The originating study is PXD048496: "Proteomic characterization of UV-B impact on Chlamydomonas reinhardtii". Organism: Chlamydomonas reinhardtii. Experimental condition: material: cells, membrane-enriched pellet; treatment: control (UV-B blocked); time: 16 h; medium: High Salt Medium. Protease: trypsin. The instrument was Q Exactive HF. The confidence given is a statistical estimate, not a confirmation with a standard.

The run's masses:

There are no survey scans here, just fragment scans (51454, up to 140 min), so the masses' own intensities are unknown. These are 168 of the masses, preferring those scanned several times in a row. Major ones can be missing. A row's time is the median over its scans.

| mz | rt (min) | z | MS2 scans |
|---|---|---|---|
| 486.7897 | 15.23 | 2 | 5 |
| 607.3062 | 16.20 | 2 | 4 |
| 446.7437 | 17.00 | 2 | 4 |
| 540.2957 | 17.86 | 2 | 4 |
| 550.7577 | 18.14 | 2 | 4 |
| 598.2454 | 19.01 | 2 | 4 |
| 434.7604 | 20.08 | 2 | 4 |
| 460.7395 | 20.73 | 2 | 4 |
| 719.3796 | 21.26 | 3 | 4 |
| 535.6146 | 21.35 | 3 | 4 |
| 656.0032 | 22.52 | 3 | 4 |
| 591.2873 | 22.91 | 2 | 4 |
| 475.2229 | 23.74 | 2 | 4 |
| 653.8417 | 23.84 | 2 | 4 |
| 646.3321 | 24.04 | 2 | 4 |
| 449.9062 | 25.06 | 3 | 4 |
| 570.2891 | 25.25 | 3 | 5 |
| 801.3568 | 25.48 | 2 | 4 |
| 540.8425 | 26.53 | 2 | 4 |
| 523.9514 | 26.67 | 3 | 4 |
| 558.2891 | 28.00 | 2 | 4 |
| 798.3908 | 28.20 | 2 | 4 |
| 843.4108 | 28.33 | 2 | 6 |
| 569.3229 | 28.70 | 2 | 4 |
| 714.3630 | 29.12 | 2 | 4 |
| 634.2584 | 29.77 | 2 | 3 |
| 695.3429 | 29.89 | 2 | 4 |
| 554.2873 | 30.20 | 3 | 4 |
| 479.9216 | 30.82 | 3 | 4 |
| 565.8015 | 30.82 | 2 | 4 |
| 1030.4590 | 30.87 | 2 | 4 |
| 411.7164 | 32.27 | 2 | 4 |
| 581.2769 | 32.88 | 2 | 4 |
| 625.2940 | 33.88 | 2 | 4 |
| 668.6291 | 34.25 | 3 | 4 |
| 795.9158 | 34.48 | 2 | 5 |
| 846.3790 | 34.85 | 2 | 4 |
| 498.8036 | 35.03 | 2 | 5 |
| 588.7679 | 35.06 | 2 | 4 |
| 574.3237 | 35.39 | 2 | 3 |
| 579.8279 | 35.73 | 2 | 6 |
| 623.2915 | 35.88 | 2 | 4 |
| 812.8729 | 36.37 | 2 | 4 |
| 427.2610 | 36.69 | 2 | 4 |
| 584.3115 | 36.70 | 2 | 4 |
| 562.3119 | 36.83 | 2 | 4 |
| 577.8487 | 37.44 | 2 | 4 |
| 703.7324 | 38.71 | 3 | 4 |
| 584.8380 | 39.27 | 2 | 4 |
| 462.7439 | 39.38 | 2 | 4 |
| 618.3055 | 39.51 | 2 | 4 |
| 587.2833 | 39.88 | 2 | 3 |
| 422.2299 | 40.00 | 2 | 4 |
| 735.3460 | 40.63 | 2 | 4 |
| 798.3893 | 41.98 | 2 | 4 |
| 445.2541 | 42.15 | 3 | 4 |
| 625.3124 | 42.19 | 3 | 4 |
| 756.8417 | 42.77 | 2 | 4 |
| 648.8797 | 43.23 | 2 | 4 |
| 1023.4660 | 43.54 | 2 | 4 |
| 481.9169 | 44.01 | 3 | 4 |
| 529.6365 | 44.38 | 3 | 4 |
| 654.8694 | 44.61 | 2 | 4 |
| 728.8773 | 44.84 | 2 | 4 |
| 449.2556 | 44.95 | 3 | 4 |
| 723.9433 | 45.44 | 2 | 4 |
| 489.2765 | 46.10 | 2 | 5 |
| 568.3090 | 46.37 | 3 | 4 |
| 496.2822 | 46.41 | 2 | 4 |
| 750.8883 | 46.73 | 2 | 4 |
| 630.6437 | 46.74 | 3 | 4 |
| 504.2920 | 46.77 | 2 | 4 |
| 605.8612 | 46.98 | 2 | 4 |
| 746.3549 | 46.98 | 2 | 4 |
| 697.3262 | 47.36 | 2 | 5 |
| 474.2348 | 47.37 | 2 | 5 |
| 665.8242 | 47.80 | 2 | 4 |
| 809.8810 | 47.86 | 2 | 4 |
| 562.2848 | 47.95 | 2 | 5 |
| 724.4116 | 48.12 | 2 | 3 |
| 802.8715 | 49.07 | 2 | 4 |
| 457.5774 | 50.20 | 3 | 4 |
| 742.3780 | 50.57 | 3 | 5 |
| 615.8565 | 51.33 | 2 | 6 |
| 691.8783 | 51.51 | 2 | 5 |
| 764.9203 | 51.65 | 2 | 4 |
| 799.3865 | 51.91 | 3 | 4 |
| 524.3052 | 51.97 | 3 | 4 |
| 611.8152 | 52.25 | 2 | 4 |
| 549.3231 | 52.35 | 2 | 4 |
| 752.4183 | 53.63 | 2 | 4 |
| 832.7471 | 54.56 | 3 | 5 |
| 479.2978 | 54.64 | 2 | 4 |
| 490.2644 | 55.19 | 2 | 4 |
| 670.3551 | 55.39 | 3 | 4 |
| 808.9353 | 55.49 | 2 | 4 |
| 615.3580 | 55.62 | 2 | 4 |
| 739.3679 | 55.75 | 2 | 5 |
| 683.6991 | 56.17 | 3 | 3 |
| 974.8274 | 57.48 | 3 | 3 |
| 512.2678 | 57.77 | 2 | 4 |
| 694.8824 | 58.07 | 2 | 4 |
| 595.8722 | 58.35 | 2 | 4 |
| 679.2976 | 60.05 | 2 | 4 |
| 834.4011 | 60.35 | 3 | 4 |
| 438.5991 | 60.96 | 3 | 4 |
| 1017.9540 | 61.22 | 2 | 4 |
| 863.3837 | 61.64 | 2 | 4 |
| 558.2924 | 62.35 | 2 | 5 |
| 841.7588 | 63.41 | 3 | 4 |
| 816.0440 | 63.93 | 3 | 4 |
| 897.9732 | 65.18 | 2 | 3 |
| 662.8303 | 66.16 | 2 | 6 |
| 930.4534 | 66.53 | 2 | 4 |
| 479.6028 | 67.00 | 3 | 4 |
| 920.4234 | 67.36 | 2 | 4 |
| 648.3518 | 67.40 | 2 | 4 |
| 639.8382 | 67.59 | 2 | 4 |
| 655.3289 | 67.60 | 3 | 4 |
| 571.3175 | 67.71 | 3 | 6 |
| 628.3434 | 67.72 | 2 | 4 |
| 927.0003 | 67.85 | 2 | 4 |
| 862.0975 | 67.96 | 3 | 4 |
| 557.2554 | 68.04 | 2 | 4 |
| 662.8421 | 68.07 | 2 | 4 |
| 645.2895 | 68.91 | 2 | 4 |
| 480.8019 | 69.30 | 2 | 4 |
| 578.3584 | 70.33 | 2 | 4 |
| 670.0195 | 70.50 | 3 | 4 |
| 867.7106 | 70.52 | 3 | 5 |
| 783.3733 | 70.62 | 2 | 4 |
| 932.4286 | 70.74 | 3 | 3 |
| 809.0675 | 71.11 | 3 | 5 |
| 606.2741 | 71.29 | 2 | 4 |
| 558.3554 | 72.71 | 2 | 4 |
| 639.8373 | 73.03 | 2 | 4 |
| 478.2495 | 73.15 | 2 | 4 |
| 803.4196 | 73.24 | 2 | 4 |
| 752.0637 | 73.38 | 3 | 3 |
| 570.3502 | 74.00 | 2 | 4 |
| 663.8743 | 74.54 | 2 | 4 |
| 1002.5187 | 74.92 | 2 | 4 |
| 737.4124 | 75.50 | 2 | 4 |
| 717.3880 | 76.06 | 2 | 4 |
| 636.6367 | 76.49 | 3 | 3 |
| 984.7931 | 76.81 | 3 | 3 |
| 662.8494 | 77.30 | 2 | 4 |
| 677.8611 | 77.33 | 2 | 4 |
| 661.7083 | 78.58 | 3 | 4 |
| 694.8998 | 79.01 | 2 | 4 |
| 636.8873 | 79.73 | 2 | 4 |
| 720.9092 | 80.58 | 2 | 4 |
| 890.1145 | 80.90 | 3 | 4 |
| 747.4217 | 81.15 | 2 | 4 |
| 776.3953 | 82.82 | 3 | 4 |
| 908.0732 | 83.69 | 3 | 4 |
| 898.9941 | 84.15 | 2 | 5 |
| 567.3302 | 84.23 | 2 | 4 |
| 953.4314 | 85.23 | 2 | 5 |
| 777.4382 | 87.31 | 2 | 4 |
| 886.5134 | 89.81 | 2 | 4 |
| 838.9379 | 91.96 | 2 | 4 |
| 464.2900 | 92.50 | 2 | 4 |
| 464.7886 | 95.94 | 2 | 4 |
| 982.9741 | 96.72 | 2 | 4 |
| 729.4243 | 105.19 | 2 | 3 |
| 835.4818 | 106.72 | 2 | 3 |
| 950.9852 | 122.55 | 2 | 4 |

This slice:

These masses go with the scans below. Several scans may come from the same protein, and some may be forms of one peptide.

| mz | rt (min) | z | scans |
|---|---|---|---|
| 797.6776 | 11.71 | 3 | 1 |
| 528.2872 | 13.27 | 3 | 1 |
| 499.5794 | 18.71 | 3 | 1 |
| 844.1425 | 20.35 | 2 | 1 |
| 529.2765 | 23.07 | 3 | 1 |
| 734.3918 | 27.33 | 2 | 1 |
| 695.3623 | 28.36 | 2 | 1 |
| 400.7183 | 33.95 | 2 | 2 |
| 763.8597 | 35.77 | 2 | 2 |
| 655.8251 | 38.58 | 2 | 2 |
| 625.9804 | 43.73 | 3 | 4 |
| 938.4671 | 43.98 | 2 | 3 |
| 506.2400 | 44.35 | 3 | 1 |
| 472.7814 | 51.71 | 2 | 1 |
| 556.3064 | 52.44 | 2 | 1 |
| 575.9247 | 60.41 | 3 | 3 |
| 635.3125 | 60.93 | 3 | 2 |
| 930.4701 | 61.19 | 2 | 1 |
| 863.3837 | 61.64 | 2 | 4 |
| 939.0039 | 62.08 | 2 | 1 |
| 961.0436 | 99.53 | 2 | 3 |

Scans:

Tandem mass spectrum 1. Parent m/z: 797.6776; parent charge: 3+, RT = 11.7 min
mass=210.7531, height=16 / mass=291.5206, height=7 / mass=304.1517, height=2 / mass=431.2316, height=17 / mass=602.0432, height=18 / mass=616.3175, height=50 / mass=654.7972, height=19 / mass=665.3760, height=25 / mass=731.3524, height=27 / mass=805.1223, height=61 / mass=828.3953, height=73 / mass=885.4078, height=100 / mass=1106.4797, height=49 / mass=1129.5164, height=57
Peak labels: y3 (431.2316); y5 (616.3175); y6 (731.3524); y7 (828.3953); y8 (885.4078)
Rank 1: NFDRTDAEGGAEGGEGPDGQQQR, 60%
Protein: TOG domain-containing protein (CHLRE_18g749247v5, A0A2K3CNJ0), if the peptide is right

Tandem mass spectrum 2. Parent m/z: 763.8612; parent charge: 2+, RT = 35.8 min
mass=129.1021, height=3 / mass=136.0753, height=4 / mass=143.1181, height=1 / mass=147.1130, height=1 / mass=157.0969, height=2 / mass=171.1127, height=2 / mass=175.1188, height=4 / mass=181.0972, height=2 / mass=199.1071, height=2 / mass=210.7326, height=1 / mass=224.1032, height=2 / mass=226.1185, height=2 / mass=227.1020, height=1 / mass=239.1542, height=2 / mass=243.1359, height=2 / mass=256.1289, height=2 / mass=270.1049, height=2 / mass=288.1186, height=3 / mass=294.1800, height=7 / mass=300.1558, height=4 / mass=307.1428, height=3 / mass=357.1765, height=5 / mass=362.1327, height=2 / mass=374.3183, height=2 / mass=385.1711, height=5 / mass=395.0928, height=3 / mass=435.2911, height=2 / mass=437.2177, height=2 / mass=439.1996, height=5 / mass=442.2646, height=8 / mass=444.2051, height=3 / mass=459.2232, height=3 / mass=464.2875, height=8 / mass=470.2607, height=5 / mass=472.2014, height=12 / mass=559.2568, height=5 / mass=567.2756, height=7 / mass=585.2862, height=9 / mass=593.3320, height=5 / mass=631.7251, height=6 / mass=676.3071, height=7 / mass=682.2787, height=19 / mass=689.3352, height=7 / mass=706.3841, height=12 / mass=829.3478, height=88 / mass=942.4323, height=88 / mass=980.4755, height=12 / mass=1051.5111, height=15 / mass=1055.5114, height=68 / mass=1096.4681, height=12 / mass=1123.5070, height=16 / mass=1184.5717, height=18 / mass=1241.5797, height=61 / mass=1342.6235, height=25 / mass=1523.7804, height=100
Peak labels: y1 (175.1188); y3 (439.1996); y6 (682.2787); y7 (829.3478); y8 (942.4323); y9 (1055.5114); y10 (1184.5717); y11 (1241.5797); y12 (1342.6235); b5 (472.2014); b6 (585.2862); b6-H2O (567.2756); a2 (157.0969); a5 (444.2051); PT-CO internal (171.1127); PT-H2O internal (181.0972); PT internal (199.1071); PTG internal (256.1289); TGE internal (288.1186); GEI internal (300.1558); PTGE internal (385.1711)
Rank 1: SPTGEIIFGGETM[Dioxidation]R, 90%
Protein: Photosystem II CP43 reaction center protein (psbC, P10898)

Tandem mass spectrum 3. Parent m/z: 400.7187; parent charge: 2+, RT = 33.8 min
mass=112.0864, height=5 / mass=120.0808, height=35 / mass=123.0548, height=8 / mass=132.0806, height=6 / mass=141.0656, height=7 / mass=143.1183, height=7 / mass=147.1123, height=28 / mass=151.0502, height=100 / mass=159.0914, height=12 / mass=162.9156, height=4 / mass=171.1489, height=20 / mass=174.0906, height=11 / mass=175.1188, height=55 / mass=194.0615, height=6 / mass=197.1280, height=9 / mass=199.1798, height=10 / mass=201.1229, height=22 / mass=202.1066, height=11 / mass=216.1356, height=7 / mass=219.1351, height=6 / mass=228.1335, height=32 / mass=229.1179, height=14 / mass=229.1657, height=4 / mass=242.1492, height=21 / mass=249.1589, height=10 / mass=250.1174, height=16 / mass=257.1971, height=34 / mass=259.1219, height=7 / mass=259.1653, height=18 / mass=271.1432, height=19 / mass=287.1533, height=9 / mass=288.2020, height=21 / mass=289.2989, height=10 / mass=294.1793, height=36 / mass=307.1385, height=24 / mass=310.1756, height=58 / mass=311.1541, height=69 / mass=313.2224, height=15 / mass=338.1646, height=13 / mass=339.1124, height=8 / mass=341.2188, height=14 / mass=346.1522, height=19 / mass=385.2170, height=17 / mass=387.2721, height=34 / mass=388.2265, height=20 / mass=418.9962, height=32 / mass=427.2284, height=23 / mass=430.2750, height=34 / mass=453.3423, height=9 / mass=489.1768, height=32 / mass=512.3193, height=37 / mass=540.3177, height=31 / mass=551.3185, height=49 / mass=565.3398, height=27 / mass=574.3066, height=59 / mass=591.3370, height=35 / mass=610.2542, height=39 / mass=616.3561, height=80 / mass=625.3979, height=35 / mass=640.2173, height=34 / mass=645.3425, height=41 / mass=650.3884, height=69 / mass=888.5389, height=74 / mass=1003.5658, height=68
Peak labels: no assignments
Rank 1: unassigned

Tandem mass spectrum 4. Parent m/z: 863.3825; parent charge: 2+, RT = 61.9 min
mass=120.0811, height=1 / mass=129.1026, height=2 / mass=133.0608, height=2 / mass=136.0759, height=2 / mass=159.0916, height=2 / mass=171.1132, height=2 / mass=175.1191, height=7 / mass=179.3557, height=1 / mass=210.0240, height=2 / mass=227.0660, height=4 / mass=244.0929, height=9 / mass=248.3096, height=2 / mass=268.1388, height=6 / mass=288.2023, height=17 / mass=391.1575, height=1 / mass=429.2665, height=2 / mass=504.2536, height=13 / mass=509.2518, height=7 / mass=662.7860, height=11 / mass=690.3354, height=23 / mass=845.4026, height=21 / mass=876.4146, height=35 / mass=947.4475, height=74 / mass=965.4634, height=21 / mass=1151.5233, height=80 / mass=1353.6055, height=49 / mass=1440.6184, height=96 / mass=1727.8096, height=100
Peak labels: y1 (175.1191); y5 (504.2536); y6 (690.3354); y7 (876.4146); y8 (947.4475); b2 (244.0929); b2-NH3 (227.0660); imm(F) (120.0811); imm(W) (159.0916)
Rank 1: DQETTGFAWWSGNAR, 99%
Protein: Photosystem II CP43 reaction center protein (psbC, P10898)

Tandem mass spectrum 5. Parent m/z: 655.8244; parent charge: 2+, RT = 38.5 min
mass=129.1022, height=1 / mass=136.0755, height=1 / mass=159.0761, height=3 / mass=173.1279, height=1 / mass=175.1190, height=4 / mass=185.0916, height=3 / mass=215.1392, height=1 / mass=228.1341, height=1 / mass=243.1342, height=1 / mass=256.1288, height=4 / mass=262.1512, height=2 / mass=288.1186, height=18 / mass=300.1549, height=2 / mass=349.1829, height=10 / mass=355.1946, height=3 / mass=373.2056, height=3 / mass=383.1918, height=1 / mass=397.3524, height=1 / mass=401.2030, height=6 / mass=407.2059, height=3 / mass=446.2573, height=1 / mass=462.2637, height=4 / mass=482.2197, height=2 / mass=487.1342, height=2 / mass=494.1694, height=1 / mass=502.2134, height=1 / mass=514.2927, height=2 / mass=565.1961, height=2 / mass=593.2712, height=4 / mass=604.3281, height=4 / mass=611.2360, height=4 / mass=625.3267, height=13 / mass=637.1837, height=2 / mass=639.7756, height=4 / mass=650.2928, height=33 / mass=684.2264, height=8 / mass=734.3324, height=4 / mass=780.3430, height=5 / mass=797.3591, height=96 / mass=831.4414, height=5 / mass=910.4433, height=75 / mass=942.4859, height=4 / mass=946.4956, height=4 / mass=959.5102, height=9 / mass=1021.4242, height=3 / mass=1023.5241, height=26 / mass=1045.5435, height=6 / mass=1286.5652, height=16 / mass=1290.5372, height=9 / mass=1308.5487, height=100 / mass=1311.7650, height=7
Peak labels: y1 (175.1190); y3 (407.2059); y5 (593.2712); y6 (650.2928); y7 (797.3591); y8 (910.4433); y9 (1023.5241); b2 (159.0761); b3 (288.1186); b4 (401.2030); b4-H2O (383.1918); a4 (373.2056); EI-CO internal (215.1392); EI internal (243.1342); GEI internal (300.1549)
Rank 1: TGEIIFGGETMR, 99%
Protein: Photosystem II CP43 reaction center protein (psbC, P10898)

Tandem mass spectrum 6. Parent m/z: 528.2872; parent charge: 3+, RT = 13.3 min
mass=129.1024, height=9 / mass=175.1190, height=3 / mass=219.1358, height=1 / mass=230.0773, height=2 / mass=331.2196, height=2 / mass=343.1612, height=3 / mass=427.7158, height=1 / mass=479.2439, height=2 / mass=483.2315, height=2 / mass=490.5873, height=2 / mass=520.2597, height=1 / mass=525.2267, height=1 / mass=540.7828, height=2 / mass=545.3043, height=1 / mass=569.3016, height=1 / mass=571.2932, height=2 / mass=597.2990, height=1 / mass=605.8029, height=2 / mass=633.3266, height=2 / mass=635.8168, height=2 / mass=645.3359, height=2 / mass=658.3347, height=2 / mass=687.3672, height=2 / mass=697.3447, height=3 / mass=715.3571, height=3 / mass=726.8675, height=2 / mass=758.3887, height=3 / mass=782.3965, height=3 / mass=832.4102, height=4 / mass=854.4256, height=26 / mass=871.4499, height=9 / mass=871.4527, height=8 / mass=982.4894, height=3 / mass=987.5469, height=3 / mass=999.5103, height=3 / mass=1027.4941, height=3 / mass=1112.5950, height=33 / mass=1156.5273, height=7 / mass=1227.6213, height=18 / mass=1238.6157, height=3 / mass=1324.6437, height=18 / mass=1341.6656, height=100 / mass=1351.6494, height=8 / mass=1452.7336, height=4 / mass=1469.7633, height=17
Peak labels: y1 (175.1190); y2 (331.2196); y6 (871.4527); y7 (999.5103); y8 (1112.5950); y9 (1227.6213); y10 (1341.6656); y11 (1469.7633); y4-NH3 (571.2932); y6-NH3 (854.4256); y6-NH3^2 (427.7158); y7-NH3 (982.4894); y9-NH3^2 (605.8029); y10-NH3 (1324.6437); y11-NH3 (1452.7336); y11-NH3^2 (726.8675); ND internal (230.0773); NDI internal (343.1612); PWQER internal (697.3447)
Rank 1: LKNDIQPWQERR, 99%
Protein: Photosystem II CP43 reaction center protein (psbC, P10898)

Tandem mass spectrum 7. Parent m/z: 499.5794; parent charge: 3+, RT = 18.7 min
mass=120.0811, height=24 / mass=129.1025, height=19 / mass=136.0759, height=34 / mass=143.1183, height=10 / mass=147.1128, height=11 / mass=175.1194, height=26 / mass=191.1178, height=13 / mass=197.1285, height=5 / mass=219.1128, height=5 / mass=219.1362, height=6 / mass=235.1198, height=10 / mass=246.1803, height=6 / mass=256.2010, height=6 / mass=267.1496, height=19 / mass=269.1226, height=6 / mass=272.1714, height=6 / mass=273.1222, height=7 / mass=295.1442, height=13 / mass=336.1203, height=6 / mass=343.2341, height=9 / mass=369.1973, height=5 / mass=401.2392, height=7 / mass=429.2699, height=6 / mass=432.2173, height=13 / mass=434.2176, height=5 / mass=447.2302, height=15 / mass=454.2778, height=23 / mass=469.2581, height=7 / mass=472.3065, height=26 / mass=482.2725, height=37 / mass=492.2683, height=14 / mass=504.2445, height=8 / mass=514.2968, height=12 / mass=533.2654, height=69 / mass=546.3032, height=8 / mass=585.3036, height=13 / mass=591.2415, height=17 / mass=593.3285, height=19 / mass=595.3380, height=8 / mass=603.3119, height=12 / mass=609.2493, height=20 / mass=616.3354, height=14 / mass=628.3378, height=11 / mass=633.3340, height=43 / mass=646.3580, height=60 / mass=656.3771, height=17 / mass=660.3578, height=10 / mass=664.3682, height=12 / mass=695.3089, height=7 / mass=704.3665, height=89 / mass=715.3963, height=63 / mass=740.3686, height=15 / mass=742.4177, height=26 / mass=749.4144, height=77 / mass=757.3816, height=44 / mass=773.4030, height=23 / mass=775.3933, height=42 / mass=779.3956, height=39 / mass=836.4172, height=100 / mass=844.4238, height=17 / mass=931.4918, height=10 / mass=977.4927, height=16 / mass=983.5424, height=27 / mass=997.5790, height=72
Peak labels: y1 (175.1194); y3 (432.2173); y4 (533.2654); y5 (646.3580); y6 (775.3933); b5 (609.2493); y5-H2O (628.3378); y6-H2O (757.3816); b5-H2O (591.2415); imm(Y) (136.0759)
Rank 1: DKYDSLELTQER, 99%
Protein: Mitochondrial import inner membrane translocase subunit Tim21 (CHLRE_09g405550v5, A0A2K3DF96)

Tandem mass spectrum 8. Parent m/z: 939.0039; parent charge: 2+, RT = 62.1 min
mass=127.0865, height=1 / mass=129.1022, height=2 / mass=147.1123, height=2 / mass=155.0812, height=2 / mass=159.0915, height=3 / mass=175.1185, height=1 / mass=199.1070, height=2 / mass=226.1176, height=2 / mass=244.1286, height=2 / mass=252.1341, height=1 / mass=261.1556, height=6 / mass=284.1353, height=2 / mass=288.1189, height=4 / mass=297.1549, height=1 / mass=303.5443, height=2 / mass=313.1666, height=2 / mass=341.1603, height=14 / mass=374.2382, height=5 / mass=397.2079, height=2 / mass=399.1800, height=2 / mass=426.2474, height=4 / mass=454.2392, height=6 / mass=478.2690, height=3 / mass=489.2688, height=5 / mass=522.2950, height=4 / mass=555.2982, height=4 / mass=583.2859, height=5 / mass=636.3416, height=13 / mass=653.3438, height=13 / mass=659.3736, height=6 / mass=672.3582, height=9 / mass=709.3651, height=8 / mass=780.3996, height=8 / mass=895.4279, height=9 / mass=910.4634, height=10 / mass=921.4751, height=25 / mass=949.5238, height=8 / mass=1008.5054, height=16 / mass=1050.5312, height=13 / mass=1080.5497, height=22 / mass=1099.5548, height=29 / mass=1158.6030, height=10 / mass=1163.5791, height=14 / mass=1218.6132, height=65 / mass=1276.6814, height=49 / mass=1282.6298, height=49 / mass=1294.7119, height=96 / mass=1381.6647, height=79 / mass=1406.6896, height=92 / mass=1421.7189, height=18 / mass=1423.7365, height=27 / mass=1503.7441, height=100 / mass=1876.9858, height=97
Peak labels: y1 (147.1123); y2 (261.1556); y3 (374.2382); y4 (489.2688); y6 (659.3736); y12 (1294.7119); y13 (1423.7365); b2 (155.0812); b3 (341.1603); b4 (454.2392); b5 (583.2859); b8 (949.5238); b11 (1218.6132); b14 (1503.7441); y1-H2O (129.1022); y2-NH3 (244.1286); y9-H2O (910.4634); y12-H2O (1276.6814); a2 (127.0865); a3 (313.1666); a4 (426.2474); prec (1876.9858); PLRGPN[Deamidated] internal (636.3416); imm(W) (159.0915)
Rank 1: GPWLEPLRGPN[Deamidated]GLDLNK, 98%
Protein: Photosystem II CP43 reaction center protein (psbC, P10898)

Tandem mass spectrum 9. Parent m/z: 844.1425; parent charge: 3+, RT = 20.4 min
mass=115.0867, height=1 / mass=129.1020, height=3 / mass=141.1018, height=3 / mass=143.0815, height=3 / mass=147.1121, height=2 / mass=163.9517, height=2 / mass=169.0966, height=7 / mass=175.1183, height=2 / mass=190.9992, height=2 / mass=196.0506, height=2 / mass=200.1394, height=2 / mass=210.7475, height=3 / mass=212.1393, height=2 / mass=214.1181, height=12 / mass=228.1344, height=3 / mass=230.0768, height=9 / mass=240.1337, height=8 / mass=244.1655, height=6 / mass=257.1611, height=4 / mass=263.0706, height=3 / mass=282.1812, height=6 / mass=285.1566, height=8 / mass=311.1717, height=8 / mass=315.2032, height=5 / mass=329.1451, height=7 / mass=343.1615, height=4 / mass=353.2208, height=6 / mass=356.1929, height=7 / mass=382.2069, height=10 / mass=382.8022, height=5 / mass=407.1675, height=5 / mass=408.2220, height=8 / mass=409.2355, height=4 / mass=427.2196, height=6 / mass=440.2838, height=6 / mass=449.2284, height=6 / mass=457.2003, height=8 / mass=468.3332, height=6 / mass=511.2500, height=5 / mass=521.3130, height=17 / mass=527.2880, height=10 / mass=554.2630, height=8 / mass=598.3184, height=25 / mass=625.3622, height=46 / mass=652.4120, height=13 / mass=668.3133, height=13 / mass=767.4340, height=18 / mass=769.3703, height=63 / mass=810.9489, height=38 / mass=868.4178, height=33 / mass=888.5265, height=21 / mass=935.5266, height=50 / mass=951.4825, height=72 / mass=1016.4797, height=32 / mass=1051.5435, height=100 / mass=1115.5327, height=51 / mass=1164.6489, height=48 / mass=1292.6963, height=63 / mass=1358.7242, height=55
Peak labels: y1 (147.1121); y2 (244.1655); y3 (315.2032); y7 (625.3622); y9 (767.4340); y11 (935.5266); y16 (1358.7242); b2 (143.0815); b3 (214.1181); b4 (285.1566); b5 (382.2069); y1-H2O (129.1020); a2 (115.0867); a4 (257.1611); AAP internal (240.1337); APL internal (282.1812); AAAP internal (311.1717); PAAPA internal (408.2220)
Rank 1: AAAAPAPLAAKPAAPAPASPAAAPAAAAPK, 90%
Protein: Uncharacterized protein (CHLRE_03g167101v5, A0A2K3DWT3)

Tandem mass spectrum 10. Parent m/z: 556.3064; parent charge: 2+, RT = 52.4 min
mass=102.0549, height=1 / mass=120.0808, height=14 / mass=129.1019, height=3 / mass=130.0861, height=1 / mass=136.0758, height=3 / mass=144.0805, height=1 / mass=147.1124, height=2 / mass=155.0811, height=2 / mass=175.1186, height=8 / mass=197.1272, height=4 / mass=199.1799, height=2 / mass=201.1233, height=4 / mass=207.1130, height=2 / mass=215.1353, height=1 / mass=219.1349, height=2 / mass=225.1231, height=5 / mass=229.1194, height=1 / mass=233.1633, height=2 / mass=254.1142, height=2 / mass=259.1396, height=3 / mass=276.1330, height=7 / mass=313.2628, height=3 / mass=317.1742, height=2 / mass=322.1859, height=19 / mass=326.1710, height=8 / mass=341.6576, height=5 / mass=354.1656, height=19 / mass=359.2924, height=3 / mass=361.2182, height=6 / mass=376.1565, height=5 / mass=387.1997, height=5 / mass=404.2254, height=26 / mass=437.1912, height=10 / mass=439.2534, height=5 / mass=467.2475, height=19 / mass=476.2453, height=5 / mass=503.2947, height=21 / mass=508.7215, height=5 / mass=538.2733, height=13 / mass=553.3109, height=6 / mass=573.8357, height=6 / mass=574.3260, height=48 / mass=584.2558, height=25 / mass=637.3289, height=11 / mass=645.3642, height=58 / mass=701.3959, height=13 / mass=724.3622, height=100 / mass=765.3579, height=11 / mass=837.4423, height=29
Peak labels: y1 (175.1186); y4 (404.2254); y5 (503.2947); y6 (574.3260); y7 (645.3642); b2 (225.1231); b3 (354.1656); b4 (467.2475); y2-NH3 (259.1396); y4-NH3 (387.1997); b2-H2O (207.1130); a2 (197.1272); a3 (326.1710); a4 (439.2534); imm(E) (102.0549)
Rank 1: [Gln->pyro-Glu]-QLELAAVGATR, 99%
Protein: BAP29/BAP31 transmembrane domain-containing protein (CHLRE_01g018600v5, A0A2K3E5Z9)

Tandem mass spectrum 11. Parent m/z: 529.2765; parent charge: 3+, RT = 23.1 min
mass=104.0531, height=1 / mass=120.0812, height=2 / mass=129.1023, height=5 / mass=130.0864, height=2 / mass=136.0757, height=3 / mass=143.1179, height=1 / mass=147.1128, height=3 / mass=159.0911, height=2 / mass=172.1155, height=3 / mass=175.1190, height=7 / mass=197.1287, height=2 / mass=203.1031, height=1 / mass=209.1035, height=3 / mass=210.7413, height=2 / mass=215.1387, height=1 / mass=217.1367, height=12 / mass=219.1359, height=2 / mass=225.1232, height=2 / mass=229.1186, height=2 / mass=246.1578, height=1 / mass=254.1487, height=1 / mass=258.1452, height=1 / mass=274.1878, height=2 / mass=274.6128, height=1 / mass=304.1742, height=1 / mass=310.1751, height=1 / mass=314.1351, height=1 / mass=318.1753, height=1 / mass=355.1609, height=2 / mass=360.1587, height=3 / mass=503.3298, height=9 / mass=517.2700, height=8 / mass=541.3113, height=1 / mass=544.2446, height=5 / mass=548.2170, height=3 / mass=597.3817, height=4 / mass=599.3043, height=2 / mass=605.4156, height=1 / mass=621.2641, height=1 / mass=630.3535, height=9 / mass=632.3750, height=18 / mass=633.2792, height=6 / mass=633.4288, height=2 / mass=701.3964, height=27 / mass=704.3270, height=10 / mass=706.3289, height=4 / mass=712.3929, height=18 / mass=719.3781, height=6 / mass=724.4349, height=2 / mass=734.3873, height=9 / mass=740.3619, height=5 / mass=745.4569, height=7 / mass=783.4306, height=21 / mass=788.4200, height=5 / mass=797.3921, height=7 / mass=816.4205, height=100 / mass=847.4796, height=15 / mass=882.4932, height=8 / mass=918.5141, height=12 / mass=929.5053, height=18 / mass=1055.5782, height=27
Peak labels: y1 (175.1190); y2 (246.1578); y5 (633.2792); y6 (704.3270); b5 (597.3817); b6 (712.3929); b7 (783.4306); b8 (882.4932)
Rank 1: RLVVEDAVAEEEAR, 99%
Protein: Uncharacterized protein (CHLRE_16g676550v5, A0A2K3CVC7)

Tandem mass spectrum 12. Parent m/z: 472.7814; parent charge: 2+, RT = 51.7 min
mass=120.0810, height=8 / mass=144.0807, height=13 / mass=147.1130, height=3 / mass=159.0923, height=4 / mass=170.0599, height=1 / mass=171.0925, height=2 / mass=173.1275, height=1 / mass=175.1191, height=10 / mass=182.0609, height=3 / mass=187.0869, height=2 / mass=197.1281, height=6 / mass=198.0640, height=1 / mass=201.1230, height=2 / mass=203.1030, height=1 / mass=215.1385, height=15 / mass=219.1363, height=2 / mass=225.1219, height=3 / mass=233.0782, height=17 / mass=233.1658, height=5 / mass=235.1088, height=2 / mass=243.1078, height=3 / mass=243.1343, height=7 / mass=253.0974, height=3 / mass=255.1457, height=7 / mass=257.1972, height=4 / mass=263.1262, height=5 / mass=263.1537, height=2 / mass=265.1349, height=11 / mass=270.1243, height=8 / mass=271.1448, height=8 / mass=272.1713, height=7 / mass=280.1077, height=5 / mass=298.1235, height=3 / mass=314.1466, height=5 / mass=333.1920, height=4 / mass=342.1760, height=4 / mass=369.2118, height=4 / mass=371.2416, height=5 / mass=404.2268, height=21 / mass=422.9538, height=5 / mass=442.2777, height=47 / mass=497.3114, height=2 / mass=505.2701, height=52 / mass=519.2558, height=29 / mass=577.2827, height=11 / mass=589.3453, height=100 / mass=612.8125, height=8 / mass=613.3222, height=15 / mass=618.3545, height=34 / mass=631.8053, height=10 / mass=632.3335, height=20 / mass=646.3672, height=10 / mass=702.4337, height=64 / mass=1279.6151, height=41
Peak labels: y1 (175.1191); y2 (272.1713); y3 (371.2416); y4 (442.2777); y5 (589.3453); y6 (702.4337); b2 (243.1343); y2-NH3 (255.1457); b2-H2O (225.1219); a2 (215.1385); VP internal (197.1281); imm(F) (120.0810)
Rank 1: ELLFAVPR, 99%
Protein: peptidylprolyl isomerase (CHLRE_16g673953v5, A0A2K3CVS8)

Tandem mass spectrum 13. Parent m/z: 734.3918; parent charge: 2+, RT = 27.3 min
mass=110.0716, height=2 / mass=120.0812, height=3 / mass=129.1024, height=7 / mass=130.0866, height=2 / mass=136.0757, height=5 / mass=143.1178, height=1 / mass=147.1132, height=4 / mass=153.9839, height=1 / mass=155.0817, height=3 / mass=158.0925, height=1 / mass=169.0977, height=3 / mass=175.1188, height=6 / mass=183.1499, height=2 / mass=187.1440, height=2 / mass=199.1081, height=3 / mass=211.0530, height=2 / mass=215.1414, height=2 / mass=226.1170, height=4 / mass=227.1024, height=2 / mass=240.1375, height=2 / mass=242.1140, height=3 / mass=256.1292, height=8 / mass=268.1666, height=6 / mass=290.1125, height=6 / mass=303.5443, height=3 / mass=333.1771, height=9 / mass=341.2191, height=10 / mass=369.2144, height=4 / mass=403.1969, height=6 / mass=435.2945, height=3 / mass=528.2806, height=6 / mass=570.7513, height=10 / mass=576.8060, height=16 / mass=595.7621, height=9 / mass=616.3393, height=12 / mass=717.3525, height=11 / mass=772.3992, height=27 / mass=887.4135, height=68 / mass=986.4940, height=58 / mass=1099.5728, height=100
Peak labels: y1 (175.1188); y8 (772.3992); y9 (887.4135); y10 (986.4940); y11 (1099.5728); b2 (199.1081); b3 (256.1292); b4 (369.2144); y1-NH3 (158.0925); a4 (341.2191); PG internal (155.0817); AP internal (169.0977); PE internal (227.1024); PGI internal (268.1666)
Rank 1: TPGILVDSAPEAAAR, 99%
Protein: Inositol polyphosphate-related phosphatase domain-containing protein (CHLRE_07g352400v5, A0A2K3DLD8)

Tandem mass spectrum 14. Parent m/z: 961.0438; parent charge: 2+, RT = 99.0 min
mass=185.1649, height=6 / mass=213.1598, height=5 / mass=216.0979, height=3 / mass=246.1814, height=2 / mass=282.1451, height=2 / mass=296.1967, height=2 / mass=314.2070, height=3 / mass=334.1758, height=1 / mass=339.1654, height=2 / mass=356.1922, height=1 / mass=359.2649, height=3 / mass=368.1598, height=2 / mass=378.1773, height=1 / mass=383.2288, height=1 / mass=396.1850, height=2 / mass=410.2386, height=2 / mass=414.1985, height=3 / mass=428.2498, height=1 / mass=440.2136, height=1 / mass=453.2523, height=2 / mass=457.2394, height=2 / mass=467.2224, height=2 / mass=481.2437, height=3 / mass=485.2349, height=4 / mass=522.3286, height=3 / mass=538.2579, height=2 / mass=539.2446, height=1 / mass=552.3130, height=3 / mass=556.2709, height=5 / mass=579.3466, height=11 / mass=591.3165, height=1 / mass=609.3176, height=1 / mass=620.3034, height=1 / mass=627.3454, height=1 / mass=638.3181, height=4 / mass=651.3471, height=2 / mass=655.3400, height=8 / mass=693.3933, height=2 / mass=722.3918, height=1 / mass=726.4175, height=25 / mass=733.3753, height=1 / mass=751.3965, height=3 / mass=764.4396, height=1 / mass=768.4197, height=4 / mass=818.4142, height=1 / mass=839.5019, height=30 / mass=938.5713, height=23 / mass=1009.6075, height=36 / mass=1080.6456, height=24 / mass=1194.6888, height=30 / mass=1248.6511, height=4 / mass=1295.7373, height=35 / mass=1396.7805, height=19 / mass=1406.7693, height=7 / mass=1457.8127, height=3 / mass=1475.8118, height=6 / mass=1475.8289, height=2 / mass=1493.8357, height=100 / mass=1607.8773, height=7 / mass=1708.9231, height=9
Peak labels: y2 (246.1814); y3 (359.2649); y4 (522.3286); y5 (579.3466); y6 (726.4175); y7 (839.5019); y8 (938.5713); y9 (1009.6075); y10 (1080.6456); y11 (1194.6888); y12 (1295.7373); y13 (1396.7805); y14 (1493.8357); y15 (1607.8773); y16 (1708.9231); b2 (213.1598); b3 (314.2070); b4 (428.2498); y14-H2O (1475.8289); b3-H2O (296.1967); b4-H2O (410.2386); b6-NH3 (609.3176); a2 (185.1649); TN internal (216.0979); GYL internal (334.1758); NAAV internal (356.1922); FGY internal (368.1598); TNPT internal (414.1985); IFGY internal (481.2437); PTTNA internal (485.2349); PTTNAA internal (556.2709)
Rank 1: VITNPTTNAAVIFGYLVK, 99%
Protein: Photosystem II CP43 reaction center protein (psbC, P10898)

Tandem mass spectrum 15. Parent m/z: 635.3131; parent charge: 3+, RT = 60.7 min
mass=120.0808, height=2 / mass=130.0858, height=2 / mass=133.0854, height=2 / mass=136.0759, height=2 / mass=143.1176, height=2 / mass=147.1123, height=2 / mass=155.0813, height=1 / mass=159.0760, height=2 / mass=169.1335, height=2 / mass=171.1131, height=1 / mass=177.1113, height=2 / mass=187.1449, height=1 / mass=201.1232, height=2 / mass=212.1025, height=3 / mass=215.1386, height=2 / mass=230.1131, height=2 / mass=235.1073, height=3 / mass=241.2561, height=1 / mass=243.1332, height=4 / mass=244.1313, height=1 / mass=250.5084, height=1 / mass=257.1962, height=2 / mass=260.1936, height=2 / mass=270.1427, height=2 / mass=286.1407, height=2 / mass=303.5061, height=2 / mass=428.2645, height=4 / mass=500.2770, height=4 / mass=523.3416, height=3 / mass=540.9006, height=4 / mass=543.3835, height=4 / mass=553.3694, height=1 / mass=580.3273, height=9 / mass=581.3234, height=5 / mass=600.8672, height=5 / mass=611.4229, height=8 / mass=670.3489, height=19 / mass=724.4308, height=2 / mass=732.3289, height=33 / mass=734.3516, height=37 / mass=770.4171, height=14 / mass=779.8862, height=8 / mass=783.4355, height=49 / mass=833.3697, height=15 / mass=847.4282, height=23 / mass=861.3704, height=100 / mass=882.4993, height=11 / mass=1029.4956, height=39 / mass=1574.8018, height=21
Peak labels: no assignments
Rank 1: none found

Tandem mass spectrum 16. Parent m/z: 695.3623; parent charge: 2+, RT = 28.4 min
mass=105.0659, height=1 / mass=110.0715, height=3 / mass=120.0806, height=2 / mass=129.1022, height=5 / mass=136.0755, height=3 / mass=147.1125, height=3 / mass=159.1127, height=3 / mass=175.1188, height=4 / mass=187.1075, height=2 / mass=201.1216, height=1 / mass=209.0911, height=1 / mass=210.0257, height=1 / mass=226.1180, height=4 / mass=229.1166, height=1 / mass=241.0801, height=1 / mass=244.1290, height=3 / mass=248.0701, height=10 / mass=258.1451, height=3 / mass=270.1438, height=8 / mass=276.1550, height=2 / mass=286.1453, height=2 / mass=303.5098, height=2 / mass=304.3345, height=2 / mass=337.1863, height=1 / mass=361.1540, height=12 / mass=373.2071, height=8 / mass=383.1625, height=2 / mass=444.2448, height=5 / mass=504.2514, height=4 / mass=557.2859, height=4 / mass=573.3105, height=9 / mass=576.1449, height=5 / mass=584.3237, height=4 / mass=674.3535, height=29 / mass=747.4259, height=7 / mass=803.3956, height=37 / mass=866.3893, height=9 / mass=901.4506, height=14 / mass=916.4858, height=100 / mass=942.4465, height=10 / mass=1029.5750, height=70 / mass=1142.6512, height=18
Peak labels: y1 (175.1188); y5 (573.3105); y6 (674.3535); y7 (803.3956); y8 (916.4858); y9 (1029.5750); y10 (1142.6512); b2 (248.0701); b3 (361.1540); TGV internal (258.1451)
Rank 1: SC[Carbamidomethyl]LILETGVNQR, 99%
Protein: Tab2 protein (tab2, Q7X8Y6)

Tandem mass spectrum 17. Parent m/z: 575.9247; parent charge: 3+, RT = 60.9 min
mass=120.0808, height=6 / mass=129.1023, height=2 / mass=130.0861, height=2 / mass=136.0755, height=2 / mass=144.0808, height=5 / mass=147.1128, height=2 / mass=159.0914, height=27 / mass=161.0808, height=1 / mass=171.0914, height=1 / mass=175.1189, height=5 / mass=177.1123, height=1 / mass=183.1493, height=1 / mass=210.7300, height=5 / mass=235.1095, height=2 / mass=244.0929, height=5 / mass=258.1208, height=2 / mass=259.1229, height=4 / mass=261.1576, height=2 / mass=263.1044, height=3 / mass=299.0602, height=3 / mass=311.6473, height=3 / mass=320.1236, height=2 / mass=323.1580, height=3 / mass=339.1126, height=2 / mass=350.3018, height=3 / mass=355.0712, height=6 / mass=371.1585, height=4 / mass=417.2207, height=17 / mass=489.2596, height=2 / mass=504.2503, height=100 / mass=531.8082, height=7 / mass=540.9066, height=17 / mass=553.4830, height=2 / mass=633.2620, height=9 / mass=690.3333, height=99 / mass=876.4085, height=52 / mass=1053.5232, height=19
The same neutral mass as scan 4, at another charge. Shared peaks include that scan's b2, y1, y5, y6 and y7.
Peak labels: y1 (175.1189); y4 (417.2207); y5 (504.2503); y6 (690.3333); y7 (876.4085); b2 (244.0929); imm(F) (120.0808); imm(W) (159.0914)
Rank 1: DQETTGFAWWSGNAR, 90%
Protein: Photosystem II CP43 reaction center protein (psbC, P10898)

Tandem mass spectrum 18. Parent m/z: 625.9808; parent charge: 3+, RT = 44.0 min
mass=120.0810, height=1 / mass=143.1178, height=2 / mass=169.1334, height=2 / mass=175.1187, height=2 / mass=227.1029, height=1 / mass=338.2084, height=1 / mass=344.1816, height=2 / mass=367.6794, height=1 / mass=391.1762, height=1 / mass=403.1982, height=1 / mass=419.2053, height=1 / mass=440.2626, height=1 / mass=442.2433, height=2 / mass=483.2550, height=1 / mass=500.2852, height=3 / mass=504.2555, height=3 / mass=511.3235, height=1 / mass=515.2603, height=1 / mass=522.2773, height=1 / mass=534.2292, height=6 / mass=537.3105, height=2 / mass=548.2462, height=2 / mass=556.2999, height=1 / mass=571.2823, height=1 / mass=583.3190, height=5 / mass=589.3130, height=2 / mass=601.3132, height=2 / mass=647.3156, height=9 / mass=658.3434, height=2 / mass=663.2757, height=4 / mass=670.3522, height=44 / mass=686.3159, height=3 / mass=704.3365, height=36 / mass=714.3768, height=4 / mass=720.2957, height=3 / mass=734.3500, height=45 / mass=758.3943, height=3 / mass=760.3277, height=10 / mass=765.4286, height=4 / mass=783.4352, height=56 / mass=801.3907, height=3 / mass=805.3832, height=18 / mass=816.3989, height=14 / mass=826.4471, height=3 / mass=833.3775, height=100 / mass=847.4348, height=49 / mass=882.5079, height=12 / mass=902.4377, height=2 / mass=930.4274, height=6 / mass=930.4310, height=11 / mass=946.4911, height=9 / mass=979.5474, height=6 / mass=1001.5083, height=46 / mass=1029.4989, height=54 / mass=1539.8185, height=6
Peak labels: y3 (344.1816); y4 (500.2852); y5 (647.3156); y6 (734.3500); y6^2 (367.6794); y7 (847.4348); y9^2 (522.2773); b4 (442.2433); b5 (589.3130); b6 (704.3365); b7 (833.3775); b8 (930.4310); b9 (1029.4989); y4-NH3 (483.2550); y5-CH4SO (583.3190); y6-CH4SO (670.3522); y7-CH4SO (783.4352); y8-CH4SO (882.5079); a2 (143.1178); a7 (805.3832); a8 (902.4377); a9 (1001.5083); EP internal (227.1029); SM[Oxidation]R internal (391.1762); DRF internal (419.2053); DRFD internal (534.2292); RFDE internal (548.2462); imm(F) (120.0810)
Rank 1: GIDRFDEPVLSM[Oxidation]RPLD, 99%
Protein: Photosystem II CP43 reaction center protein (psbC, P10898)

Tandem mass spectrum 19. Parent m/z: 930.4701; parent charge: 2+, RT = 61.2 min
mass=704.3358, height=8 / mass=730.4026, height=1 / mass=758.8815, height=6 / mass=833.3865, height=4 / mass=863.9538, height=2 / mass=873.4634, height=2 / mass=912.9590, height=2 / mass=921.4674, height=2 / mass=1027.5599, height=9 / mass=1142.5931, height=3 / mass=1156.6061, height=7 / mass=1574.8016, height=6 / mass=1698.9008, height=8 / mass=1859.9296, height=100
Peak labels: y9 (1027.5599); y10 (1156.6061); y13 (1574.8016); b6 (704.3358); b7 (833.3865); b10 (1142.5931); b13^2 (758.8815); b15^2 (863.9538); prec-H2O^2 (921.4674); prec (1859.9296)
Rank 1: GIDRFDEPVLSMRPLD, 90%
Protein: Photosystem II CP43 reaction center protein (psbC, P10898)

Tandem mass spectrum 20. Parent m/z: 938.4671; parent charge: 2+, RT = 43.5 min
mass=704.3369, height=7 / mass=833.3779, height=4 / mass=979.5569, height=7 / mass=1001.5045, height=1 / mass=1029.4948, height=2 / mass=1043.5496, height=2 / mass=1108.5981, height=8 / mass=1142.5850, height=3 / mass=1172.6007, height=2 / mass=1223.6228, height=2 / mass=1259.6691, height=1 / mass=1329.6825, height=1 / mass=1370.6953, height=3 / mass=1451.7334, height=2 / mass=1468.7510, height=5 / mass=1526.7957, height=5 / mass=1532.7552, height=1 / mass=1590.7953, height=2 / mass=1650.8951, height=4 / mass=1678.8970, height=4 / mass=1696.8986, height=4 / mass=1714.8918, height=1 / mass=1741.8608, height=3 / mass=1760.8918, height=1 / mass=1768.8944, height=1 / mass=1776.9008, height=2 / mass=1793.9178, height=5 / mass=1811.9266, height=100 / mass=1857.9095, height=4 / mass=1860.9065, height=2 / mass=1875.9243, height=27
Same neutral mass as scan 18, at another charge. The peaks in common include scan 18's b6, b7 and b9.
Peak labels: y9 (1043.5496); y10 (1172.6007); y13 (1590.7953); b6 (704.3369); b7 (833.3779); b9 (1029.4948); b10 (1142.5850); b13 (1532.7552); y9-CH4SO (979.5569); y10-CH4SO (1108.5981); y11-CH4SO (1223.6228); y12-CH4SO (1370.6953); y13-CH4SO (1526.7957); b13-CH4SO (1468.7510); b15-CH4SO (1678.8970); a9 (1001.5045); prec (1875.9243)
Rank 1: GIDRFDEPVLSM[Oxidation]RPLD, 90%
Protein: Photosystem II CP43 reaction center protein (psbC, P10898)

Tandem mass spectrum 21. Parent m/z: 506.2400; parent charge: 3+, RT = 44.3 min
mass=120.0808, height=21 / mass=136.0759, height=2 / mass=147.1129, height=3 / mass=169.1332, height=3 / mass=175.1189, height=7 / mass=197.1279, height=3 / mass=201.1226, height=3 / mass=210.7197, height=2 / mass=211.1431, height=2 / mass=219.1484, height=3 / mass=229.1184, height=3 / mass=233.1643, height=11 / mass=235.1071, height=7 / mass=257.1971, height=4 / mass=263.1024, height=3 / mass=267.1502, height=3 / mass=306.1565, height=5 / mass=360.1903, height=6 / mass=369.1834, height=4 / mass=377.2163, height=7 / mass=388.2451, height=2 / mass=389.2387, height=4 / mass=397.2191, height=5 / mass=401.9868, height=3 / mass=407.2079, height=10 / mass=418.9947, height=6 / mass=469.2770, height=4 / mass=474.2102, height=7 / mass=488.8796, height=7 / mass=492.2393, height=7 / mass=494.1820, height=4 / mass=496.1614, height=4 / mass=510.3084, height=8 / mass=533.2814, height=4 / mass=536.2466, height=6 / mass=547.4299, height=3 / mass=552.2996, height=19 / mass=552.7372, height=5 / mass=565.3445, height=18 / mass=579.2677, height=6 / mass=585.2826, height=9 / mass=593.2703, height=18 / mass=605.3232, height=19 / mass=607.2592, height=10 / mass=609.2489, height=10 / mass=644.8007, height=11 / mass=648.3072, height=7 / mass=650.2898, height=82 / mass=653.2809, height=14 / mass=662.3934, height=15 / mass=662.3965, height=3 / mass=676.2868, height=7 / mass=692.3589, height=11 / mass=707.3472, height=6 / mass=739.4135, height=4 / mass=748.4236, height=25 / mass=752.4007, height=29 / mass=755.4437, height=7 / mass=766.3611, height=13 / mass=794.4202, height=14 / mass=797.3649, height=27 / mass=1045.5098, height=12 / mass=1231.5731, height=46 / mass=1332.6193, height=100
Compared with scan 2, the neutral mass is about 10.01 Da lighter. Recurring here: scan 2's y1. Shifted by that mass: scan 2's y11 to 1231.5731, y12 to 1332.6193.
Peak labels: y1 (175.1189); y2 (306.1565); y3 (407.2079); y4 (536.2466); y5 (593.2703); y6 (650.2898); y7 (797.3649); y11 (1231.5731); y12 (1332.6193); b5 (494.1820); b6 (607.2592); y10-NH3^2 (579.2677); imm(F) (120.0808)
Rank 1: SPTGEIIFGGETMR and a sodium ion in place of a proton (+21.982 Da), position not fixed by the fragments, 90%
Protein: Photosystem II CP43 reaction center protein (psbC, P10898)

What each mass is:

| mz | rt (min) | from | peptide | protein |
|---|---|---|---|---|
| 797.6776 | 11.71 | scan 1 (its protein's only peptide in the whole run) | NFDRTDAEGGAEGGEGPDGQQQR (uncertain) | TOG domain-containing protein (A0A2K3CNJ0), if the peptide is right (rests on one peptide) |
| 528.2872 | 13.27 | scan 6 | LKNDIQPWQERR | psbC |
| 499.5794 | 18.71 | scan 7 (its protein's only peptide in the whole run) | DKYDSLELTQER | Mitochondrial import inner membrane translocase subunit Tim21 (A0A2K3DF96) (rests on one peptide) |
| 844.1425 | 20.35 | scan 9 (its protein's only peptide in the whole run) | AAAAPAPLAAKPAAPAPASPAAAPAAAAPK | Uncharacterized protein (A0A2K3DWT3) (rests on one peptide) |
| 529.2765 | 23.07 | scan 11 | RLVVEDAVAEEEAR | Uncharacterized protein (A0A2K3CVC7) |
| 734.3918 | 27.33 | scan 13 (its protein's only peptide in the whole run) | TPGILVDSAPEAAAR | Inositol polyphosphate-related phosphatase domain-containing protein (A0A2K3DLD8) (rests on one peptide) |
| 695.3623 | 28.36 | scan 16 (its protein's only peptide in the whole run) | SC[Carbamidomethyl]LILETGVNQR | tab2 (rests on one peptide) |
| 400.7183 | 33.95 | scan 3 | unknown | - |
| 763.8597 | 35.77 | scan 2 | SPTGEIIFGGETM[Dioxidation]R | psbC |
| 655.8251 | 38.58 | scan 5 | TGEIIFGGETMR | psbC |
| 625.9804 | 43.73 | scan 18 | GIDRFDEPVLSM[Oxidation]RPLD | psbC |
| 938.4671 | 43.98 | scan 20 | GIDRFDEPVLSM[Oxidation]RPLD | psbC |
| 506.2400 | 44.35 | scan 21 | SPTGEIIFGGETMR, carrying a sodium ion in place of a proton (+21.982 Da) at an undetermined site | psbC |
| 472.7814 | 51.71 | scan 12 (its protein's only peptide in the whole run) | ELLFAVPR | peptidylprolyl isomerase (A0A2K3CVS8) (rests on one peptide) |
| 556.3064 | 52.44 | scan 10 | [Gln->pyro-Glu]-QLELAAVGATR | BAP29/BAP31 transmembrane domain-containing protein (A0A2K3E5Z9) |
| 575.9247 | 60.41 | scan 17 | DQETTGFAWWSGNAR | psbC |
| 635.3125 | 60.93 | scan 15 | unknown | - |
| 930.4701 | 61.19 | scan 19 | GIDRFDEPVLSMRPLD | psbC |
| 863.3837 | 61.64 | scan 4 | DQETTGFAWWSGNAR | psbC |
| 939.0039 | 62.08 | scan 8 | GPWLEPLRGPN[Deamidated]GLDLNK | psbC |
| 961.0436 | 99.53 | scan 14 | VITNPTTNAAVIFGYLVK | psbC |

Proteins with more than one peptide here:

- Scans 2, 4, 5, 6, 8, 14, 17, 18, 19, 20 and 21: 7 peptides of Photosystem II CP43 reaction center protein (psbC, P10898). These scans cover residues 15-29, 186-203, 332-345, 351-379 and 446-461 of its 461 residues.